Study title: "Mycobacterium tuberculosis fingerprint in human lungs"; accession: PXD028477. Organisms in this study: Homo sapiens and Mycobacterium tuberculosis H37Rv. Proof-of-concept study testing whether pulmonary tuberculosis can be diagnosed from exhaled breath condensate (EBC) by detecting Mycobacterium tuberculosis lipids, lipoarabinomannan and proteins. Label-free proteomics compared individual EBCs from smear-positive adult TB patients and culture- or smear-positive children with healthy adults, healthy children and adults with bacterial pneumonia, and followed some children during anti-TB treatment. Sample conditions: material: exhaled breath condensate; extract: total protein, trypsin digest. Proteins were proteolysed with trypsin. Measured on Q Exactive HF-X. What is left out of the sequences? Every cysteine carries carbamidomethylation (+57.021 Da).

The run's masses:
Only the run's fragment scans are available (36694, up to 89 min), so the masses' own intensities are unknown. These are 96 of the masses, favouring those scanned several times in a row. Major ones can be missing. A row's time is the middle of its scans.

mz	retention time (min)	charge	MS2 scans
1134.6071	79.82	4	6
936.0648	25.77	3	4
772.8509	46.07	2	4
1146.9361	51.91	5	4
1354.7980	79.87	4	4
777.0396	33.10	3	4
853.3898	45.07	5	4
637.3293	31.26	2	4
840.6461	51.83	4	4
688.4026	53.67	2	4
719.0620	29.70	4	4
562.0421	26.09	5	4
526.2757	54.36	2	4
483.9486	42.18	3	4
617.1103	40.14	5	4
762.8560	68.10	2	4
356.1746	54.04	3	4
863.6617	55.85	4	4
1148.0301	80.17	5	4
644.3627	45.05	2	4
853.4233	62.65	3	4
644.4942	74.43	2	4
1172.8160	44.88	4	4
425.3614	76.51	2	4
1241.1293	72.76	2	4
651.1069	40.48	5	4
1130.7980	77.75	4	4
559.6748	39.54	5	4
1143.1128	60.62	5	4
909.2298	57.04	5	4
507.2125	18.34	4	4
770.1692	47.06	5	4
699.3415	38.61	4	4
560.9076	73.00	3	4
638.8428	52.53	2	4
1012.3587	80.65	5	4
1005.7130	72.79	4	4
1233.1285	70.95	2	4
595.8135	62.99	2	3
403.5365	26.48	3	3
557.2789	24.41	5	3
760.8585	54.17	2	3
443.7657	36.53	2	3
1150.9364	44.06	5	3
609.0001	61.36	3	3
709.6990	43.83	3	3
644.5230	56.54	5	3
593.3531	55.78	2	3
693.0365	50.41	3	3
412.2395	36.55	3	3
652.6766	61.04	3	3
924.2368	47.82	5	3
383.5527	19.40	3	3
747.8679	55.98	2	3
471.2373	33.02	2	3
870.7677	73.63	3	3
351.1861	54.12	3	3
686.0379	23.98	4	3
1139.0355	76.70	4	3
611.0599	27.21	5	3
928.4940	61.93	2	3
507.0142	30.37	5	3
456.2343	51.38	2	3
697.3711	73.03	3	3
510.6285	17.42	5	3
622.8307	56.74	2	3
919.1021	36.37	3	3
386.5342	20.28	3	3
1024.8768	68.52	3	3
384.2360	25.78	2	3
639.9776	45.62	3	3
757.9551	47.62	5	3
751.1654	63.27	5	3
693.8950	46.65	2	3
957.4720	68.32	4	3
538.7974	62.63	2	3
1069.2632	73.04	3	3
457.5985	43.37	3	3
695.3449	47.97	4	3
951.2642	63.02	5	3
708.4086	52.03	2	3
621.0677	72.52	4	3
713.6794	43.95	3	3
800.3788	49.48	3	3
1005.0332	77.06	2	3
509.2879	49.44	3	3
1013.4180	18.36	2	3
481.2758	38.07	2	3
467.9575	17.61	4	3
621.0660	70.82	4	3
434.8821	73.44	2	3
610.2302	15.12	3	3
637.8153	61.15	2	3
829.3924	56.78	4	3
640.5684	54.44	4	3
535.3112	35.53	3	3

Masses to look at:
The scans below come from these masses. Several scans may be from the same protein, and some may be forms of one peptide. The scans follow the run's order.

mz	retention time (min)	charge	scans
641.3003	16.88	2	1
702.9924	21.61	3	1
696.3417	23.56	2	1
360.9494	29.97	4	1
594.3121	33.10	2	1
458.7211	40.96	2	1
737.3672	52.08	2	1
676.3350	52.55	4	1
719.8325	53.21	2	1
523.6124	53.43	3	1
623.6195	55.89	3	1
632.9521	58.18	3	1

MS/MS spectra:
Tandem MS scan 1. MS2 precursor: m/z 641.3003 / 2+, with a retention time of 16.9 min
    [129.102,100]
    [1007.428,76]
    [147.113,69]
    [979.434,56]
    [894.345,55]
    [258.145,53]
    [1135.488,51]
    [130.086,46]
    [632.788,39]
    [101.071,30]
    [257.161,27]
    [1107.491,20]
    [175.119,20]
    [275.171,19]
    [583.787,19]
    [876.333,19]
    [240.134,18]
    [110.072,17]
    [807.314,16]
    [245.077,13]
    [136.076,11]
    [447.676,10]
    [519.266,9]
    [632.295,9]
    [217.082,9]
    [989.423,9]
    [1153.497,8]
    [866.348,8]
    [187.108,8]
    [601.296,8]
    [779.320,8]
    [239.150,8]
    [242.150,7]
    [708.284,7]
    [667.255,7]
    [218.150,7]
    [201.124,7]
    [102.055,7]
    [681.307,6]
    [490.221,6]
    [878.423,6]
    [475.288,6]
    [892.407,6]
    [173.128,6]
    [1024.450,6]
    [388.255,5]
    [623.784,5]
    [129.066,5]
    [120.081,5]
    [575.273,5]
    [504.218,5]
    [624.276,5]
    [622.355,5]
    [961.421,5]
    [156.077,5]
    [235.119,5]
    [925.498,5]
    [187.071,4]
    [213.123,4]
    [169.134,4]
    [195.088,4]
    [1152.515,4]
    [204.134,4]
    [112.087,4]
Matched peaks: -
Peptide: no reliable match

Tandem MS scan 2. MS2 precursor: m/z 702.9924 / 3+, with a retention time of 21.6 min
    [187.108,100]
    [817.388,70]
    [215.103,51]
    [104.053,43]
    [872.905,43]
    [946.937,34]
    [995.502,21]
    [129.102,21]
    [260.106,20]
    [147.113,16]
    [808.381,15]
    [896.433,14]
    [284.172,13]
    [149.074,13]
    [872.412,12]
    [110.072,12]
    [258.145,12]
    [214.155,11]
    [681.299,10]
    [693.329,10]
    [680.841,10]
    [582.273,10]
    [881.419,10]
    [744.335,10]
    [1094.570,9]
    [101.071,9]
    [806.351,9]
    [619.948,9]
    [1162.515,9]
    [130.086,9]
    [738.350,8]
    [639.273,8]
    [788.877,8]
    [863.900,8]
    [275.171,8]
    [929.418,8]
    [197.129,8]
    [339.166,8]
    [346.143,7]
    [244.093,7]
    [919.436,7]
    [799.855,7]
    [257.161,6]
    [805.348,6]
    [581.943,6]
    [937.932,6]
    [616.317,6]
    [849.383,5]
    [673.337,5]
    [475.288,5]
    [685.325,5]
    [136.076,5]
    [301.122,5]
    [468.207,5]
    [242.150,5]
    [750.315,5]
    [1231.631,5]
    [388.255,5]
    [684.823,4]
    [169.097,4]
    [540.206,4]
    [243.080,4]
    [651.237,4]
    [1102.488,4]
Matched peaks: -
Peptide: no reliable match

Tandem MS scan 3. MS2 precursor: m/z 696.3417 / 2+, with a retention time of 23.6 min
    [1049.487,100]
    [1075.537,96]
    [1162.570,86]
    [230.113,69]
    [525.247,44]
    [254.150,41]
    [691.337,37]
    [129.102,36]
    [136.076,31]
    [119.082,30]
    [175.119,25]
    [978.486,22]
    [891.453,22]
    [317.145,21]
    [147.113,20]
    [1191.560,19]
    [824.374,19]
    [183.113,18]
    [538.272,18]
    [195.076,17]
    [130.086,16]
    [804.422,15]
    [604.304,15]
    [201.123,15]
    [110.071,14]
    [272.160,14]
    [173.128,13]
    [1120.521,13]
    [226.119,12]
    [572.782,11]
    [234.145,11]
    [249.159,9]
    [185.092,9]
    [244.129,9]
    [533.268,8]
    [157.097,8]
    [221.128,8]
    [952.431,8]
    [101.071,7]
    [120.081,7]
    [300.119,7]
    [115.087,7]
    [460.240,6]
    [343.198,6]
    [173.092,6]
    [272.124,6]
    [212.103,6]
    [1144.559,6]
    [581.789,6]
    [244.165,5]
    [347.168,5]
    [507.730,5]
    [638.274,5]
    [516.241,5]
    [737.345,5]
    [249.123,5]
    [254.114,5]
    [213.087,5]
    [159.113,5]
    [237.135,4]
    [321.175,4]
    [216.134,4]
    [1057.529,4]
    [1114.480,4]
Matched peaks:
mz,ion
175.119,y1 +R
347.168,y3 +GD
533.268,y5 +SV
604.304,y6 +A
691.337,y7 +S
804.422,y8 +L
891.453,y9 +S
978.486,y10 +S
1075.537,y11 +P
538.272,y11++
1162.570,y12 +S
581.789,y12++
230.113,b2 +TQ
317.145,b3 +S
516.241,y5-NH3
1057.529,y11-H2O
1144.559,y12-H2O
572.782,y12-H2O++
212.103,b2-H2O
213.087,b2-NH3
300.119,b3-NH3
129.102,int. VG-CO
157.097,int. VG
173.128,int. SL-CO
183.113,int. SL-H2O
185.092,int. SP
201.123,int. SL
226.119,int. SVG-H2O
244.129,int. SVG
254.114,int. SPS-H2O
254.150,int. LSA-H2O
272.124,int. SPS
272.160,int. LSA
101.071,imm(Q)
Peptide: TQSPSSLSASVGDR
Confidence: very strong

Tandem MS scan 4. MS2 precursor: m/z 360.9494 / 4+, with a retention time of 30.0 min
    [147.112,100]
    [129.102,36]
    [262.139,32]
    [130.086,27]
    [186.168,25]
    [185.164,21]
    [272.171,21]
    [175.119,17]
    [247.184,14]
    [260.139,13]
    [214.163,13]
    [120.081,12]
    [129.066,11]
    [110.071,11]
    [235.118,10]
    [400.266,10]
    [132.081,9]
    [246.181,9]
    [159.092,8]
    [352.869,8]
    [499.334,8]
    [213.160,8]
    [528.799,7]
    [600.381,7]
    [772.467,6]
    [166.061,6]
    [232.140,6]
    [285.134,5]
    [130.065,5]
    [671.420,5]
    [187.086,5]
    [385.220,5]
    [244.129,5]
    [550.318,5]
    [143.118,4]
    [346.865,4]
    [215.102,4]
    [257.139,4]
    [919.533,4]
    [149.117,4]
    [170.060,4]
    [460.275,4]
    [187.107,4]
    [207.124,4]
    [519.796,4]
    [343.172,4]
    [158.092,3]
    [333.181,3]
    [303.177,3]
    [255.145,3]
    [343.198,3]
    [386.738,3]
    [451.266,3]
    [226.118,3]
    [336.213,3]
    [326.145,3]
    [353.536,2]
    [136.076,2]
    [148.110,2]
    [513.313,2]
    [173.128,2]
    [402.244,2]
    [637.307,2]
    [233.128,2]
Matched peaks:
mz,ion
175.119,y1 +R
272.171,y2 +P
400.266,y3 +K
499.334,y4 +V
600.381,y5 +T
671.420,y6 +A
336.213,y6++
772.467,y7 +T
386.738,y7++
919.533,y8 +F
460.275,y8++
528.799,y9++ +H
352.869,y9+++
385.220,y10+++ +P
158.092,y1-NH3
255.145,y2-NH3
451.266,y8-H2O++
519.796,y9-H2O++
260.139,a2
110.071,imm(H)
120.081,imm(F)
159.092,imm(W)
Peptide: TWPHFTATVKPR
Confidence: very strong

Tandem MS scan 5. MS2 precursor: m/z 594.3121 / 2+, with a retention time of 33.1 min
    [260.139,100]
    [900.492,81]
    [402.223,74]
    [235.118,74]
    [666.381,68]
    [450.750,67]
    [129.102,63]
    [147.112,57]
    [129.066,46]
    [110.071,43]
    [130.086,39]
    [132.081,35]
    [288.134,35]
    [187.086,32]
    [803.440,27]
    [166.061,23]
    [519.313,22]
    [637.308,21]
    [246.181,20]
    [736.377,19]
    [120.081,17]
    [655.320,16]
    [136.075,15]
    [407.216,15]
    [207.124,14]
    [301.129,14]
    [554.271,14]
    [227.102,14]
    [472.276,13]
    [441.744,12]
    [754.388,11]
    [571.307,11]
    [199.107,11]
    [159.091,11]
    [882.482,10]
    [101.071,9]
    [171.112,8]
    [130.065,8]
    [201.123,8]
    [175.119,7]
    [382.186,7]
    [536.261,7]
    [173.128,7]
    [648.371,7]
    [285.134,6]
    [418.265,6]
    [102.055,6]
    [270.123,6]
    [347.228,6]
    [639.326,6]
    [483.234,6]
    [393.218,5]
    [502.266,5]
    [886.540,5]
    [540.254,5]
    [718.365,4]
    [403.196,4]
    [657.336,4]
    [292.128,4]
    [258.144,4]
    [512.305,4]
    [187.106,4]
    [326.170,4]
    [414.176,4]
Compared with scan 4, the neutral mass is about 253.16 Da lighter. Moved by the same mass: that scan's y3 to 147.112 (y1 here), y4 to 246.181 (y2 here), y5 to 347.228 (y3 here), y6 to 418.265 (y4 here), y7 to 519.313 (y5 here).
Matched peaks:
mz,ion
147.112,y1 +K
246.181,y2 +V
347.228,y3 +T
418.265,y4 +A
519.313,y5 +T
666.381,y6 +F
803.440,y7 +H
402.223,y7++
900.492,y8 +P
450.750,y8++
288.134,b2 +TW
129.102,y1-H2O
130.086,y1-NH3
648.371,y6-H2O
393.218,y7-H2O++
882.482,y8-H2O
441.744,y8-H2O++
270.123,b2-H2O
260.139,a2
173.128,int. TV-CO
201.123,int. TV
207.124,int. PH-CO
235.118,int. PH
285.134,int. HF
382.186,int. PHF
483.234,int. PHFT
554.271,int. PHFTA
655.320,int. PHFTAT
110.071,imm(H)
120.081,imm(F)
159.091,imm(W)
Peptide: TWPHFTATVK
Confidence: very strong

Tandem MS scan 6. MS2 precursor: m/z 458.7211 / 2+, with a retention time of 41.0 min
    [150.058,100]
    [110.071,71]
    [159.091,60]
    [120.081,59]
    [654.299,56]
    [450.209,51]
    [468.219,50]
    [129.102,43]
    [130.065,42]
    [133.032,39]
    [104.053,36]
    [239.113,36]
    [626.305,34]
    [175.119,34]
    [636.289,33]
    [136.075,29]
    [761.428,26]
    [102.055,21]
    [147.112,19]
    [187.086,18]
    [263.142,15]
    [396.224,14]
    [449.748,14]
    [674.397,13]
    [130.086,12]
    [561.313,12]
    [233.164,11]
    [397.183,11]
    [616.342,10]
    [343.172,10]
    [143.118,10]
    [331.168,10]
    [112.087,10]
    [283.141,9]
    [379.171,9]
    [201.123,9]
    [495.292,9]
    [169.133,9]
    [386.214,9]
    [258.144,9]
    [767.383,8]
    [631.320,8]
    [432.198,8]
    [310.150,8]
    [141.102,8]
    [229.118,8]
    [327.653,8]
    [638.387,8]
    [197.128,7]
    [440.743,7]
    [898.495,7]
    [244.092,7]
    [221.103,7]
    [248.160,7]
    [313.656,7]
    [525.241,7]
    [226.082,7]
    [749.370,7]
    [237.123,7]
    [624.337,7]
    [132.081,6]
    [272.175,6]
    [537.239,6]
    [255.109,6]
Matched peaks:
mz,ion
150.058,y1 +M
263.142,y2 +L
239.113,b2 +HT
310.150,b3 +A
397.183,b4 +S
468.219,b5 +A
654.299,b6 +W
327.653,b6++
767.383,b7 +L
221.103,b2-H2O
379.171,b4-H2O
636.289,b6-H2O
749.370,b7-H2O
626.305,a6
450.209,precursor-NH3++
104.053,imm(M)
110.071,imm(H)
159.091,imm(W)
Peptide: HTASAWLM
Confidence: very strong

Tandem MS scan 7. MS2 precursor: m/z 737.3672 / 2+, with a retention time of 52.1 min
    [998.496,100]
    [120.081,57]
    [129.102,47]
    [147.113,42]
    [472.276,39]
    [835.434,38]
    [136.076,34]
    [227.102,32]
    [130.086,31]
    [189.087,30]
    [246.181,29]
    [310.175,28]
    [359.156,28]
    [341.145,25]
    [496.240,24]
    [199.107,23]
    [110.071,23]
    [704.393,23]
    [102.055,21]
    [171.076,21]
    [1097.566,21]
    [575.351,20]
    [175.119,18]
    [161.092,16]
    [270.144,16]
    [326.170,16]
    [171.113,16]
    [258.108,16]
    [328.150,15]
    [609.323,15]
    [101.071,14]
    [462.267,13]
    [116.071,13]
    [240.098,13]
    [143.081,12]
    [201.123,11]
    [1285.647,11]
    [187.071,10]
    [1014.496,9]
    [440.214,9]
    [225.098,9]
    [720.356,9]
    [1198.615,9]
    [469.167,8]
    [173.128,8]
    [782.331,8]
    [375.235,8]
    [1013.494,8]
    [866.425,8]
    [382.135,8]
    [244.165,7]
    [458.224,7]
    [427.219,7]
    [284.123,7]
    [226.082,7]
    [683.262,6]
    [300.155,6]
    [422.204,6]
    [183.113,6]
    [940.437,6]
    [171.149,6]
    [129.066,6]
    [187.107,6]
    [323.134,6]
Matched peaks:
mz,ion
175.119,y1 +R
375.235,y3 +SL
462.267,y4 +S
575.351,y5 +L
704.393,y6 +E
835.434,y7 +M
998.496,y8 +Y
1097.566,y9 +V
1198.615,y10 +T
1285.647,y11 +S
189.087,b2 +ST
171.076,b2-H2O
258.108,b3-H2O
359.156,b4-H2O
458.224,b5-H2O
161.092,a2
102.055,imm(E)
136.076,imm(Y)
Peptide: STSTVYMELSSLR
Confidence: very strong

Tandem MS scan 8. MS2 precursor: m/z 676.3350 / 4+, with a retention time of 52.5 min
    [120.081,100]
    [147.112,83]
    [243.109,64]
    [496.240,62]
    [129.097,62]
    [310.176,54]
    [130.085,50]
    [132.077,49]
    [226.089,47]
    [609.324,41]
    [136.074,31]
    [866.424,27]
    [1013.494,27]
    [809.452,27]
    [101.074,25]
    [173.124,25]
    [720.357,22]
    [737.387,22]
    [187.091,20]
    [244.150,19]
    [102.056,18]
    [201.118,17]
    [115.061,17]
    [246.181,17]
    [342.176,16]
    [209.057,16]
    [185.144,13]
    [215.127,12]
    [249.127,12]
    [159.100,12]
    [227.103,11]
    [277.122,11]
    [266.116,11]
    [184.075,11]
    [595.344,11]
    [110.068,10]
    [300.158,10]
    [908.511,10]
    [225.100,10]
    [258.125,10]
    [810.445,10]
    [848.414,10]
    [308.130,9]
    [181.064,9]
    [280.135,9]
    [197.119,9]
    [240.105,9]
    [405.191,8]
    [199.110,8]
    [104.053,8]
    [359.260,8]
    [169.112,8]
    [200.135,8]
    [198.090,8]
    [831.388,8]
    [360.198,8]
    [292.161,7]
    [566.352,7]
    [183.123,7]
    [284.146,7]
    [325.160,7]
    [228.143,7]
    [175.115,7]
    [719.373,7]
Matched peaks: -
Peptide: unidentified

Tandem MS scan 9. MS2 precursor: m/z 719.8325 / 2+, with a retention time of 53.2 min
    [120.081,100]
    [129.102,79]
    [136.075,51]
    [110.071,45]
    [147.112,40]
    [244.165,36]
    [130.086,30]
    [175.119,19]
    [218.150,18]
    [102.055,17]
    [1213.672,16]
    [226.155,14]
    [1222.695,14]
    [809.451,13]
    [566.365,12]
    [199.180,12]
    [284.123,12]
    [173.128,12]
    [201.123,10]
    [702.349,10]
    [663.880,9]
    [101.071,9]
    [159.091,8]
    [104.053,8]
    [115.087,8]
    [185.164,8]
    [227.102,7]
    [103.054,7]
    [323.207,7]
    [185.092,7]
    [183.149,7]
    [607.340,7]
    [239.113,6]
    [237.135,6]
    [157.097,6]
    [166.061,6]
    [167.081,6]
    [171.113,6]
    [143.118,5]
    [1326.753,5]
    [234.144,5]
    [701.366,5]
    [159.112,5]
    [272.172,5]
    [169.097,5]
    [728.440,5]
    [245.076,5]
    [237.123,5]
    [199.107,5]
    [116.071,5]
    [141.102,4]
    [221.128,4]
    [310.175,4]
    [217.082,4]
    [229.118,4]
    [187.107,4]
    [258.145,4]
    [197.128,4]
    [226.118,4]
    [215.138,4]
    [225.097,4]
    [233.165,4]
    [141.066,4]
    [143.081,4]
Matched peaks: -
Peptide: unidentified

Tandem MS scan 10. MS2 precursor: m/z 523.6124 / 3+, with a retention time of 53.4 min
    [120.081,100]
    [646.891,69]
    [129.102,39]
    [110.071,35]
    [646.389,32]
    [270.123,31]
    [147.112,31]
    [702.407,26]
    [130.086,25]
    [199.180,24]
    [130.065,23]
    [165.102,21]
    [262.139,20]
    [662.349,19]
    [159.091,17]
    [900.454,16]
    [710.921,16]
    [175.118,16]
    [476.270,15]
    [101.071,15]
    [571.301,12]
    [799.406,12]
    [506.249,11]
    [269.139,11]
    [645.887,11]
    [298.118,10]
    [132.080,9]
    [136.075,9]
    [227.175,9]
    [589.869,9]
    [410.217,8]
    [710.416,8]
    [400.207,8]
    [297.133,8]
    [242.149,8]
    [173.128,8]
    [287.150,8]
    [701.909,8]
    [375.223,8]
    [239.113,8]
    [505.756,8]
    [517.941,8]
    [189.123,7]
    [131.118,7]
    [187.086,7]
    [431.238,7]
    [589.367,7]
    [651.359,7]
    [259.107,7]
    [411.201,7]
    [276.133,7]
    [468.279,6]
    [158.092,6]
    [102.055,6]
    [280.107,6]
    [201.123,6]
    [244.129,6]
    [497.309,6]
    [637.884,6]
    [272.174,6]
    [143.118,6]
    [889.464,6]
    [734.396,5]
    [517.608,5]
Matched peaks:
mz,ion
147.112,y1 +K
262.139,y2 +D
375.223,y3 +L
476.270,y4 +T
662.349,y5 +W
799.406,y6 +H
400.207,y6++
900.454,y7 +T
571.301,y9++ +LQ
129.102,y1-H2O
130.086,y1-NH3
244.129,y2-H2O
505.756,y8-H2O++
506.249,y8-NH3++
297.133,b2-H2O
298.118,b2-NH3
410.217,b3-H2O
411.201,b3-NH3
651.359,b5-H2O
889.464,b7-H2O
101.071,a1
287.150,a2
517.608,precursor-H2O+++
110.071,imm(H)
159.091,imm(W)
517.941,precursor-H2O+++ isotope
Peptide: QWLLQTHWTLDK
Confidence: very strong

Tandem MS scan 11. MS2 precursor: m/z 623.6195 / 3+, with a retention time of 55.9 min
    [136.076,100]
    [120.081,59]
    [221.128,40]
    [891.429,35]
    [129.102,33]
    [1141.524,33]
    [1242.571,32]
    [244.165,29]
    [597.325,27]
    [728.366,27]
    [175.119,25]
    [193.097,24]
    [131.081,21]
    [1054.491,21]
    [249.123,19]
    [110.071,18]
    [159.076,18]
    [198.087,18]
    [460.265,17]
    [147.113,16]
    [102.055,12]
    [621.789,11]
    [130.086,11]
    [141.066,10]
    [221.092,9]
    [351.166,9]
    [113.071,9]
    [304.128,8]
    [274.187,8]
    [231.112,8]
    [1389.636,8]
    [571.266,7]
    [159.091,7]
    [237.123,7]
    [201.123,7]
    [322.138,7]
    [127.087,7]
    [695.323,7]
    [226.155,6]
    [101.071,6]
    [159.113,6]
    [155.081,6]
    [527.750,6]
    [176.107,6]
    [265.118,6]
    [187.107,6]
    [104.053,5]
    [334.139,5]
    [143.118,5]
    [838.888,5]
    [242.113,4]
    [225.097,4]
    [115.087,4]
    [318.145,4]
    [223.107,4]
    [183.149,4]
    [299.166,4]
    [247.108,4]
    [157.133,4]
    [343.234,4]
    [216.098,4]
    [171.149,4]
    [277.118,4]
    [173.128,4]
Matched peaks:
mz,ion
175.119,y1 +R
274.187,y2 +V
460.265,y3 +W
597.325,y4 +H
299.166,y4++
728.366,y5 +M
891.429,y6 +Y
1054.491,y7 +Y
527.750,y7++
1141.524,y8 +S
571.266,y8++
1242.571,y9 +T
621.789,y9++
1389.636,y10 +F
695.323,y10++
159.076,b2 +AS
216.098,b3 +G
141.066,b2-H2O
198.087,b3-H2O
131.081,a2
193.097,int. GY-CO
221.092,int. GY
221.128,int. TF-CO
231.112,int. TF-H2O
237.123,int. YT-CO
247.108,int. YT-H2O
249.123,int. TF
265.118,int. YT
304.128,int. GYT-H2O
322.138,int. GYT
104.053,imm(M)
110.071,imm(H)
120.081,imm(F)
136.076,imm(Y)
159.091,imm(W)
Peptide: ASGYTFTSYYMHWVR
Confidence: very strong

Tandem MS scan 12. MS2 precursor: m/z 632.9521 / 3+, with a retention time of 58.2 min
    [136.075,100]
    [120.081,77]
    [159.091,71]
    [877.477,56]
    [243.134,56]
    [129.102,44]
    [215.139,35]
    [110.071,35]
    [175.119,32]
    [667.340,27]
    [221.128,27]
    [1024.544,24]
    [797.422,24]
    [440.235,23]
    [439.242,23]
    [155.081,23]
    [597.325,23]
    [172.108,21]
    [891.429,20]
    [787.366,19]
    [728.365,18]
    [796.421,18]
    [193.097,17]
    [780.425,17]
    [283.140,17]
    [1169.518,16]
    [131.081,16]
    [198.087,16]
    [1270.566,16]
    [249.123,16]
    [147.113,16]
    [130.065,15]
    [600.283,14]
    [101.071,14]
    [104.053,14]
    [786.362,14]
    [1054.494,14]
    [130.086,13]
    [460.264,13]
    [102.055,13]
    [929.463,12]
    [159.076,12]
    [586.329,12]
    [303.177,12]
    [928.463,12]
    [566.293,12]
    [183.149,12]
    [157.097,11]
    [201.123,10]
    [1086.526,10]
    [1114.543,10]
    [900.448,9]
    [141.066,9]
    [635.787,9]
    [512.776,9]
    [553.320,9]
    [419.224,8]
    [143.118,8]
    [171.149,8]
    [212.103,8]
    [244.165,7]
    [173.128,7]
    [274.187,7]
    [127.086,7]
Compared with scan 11, this peptide measures about 28.00 Da heavier. The peaks in common include that scan's b2, y1, y2, y3, y4, y5, y6 and y7. Moved by the same mass, divided by the ion's charge: scan 11's y8 to 1169.518, y9 to 1270.566, y9++ to 635.787.
Matched peaks:
mz,ion
175.119,y1 +R
274.187,y2 +V
460.264,y3 +W
597.325,y4 +H
728.365,y5 +M
891.429,y6 +Y
1054.494,y7 +Y
1169.518,y8 +S(fo)
1270.566,y9 +T
635.787,y9++
159.076,b2 +AS
141.066,b2-H2O
198.087,b3-H2O
131.081,a2
104.053,imm(M)
110.071,imm(H)
120.081,imm(F)
136.075,imm(Y)
159.091,imm(W)
Peptide: ASGYTFTS(fo)YYMHWVR
Confidence: strong

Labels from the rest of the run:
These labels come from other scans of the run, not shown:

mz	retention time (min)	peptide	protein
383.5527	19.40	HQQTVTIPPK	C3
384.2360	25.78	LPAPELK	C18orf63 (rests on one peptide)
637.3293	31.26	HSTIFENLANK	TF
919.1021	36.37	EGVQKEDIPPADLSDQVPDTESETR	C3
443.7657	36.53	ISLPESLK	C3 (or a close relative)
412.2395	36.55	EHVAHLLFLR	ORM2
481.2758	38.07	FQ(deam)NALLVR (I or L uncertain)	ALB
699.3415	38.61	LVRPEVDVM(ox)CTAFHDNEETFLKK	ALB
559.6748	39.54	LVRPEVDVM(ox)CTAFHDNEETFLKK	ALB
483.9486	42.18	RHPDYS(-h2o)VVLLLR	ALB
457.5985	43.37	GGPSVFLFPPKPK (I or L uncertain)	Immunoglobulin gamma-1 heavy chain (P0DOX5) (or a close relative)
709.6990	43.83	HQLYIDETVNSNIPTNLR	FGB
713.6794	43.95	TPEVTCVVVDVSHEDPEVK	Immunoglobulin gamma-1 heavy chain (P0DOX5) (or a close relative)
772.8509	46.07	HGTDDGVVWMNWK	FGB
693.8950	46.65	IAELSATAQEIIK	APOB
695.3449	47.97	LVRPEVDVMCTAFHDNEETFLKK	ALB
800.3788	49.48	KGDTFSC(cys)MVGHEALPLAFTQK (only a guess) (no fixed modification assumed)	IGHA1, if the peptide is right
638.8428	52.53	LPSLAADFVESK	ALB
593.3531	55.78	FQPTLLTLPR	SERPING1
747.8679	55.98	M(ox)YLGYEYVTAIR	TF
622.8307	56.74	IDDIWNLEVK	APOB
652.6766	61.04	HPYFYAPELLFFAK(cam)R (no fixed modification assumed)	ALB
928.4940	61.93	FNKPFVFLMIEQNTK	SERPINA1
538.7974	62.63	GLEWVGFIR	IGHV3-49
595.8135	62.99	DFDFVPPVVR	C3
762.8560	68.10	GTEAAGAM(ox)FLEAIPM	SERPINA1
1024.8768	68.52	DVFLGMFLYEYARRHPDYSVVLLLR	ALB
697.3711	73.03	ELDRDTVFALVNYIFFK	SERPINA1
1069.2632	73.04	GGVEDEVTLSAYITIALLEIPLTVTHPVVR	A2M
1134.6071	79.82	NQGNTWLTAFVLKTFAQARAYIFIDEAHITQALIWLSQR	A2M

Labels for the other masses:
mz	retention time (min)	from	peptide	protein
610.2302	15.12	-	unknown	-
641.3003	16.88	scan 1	unknown	-
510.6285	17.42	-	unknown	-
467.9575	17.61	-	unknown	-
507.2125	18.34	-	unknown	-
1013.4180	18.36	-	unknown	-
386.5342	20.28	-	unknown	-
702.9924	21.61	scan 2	unknown	-
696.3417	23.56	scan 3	TQSPSSLSASVGDR	IGKV1-39 (or a close relative)
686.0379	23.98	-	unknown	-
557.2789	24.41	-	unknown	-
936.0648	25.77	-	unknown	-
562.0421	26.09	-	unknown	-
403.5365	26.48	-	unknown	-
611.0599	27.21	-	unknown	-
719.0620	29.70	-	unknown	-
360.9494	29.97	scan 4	TWPHFTATVKPR	PGLYRP2
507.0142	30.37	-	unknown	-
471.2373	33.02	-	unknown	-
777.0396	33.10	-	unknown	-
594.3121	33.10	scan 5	TWPHFTATVK	PGLYRP2
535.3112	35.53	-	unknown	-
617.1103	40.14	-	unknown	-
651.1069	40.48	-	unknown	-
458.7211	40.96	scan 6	HTASAWLM	PGLYRP2
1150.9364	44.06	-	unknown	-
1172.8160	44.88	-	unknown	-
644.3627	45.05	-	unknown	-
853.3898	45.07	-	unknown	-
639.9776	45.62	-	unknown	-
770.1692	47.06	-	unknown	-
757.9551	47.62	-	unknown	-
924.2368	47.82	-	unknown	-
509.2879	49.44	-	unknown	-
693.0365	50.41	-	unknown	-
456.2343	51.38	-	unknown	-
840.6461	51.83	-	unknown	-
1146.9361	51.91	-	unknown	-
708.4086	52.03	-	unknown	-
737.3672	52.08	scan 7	STSTVYMELSSLR	IGHV1-46
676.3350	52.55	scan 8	unknown	-
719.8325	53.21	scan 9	unknown	-
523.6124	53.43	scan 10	QWLLQTHWTLDK	FERMT3
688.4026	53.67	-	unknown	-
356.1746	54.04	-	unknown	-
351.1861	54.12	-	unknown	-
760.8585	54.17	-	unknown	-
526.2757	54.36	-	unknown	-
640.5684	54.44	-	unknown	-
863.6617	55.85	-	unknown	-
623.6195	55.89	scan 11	ASGYTFTSYYMHWVR	IGHV1-46
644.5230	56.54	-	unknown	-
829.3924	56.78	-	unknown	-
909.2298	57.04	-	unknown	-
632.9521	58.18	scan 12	ASGYTFTS(fo)YYMHWVR	IGHV1-46
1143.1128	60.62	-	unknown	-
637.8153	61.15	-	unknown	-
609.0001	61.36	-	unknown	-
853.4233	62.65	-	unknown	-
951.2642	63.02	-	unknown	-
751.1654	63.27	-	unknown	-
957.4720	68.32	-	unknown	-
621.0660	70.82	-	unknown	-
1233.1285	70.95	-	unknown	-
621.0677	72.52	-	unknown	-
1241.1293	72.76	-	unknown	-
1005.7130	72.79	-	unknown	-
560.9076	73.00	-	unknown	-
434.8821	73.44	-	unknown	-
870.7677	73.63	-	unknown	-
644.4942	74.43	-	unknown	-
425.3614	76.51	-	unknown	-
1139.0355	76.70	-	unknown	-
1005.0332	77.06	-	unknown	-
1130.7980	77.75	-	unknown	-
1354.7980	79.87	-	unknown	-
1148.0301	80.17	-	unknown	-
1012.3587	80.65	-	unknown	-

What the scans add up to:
- Scans 4, 5 and 6: 3 peptides of N-acetylmuramoyl-L-alanine amidase (PGLYRP2, Q96PD5). These scans cover residues 48-55 and 541-552 of its 576 residues.
- Scans 7, 11 and 12: 2 peptides of Immunoglobulin heavy variable 1-46 (IGHV1-46, P01743). These scans cover residues 43-57 and 94-106 of its 117 residues.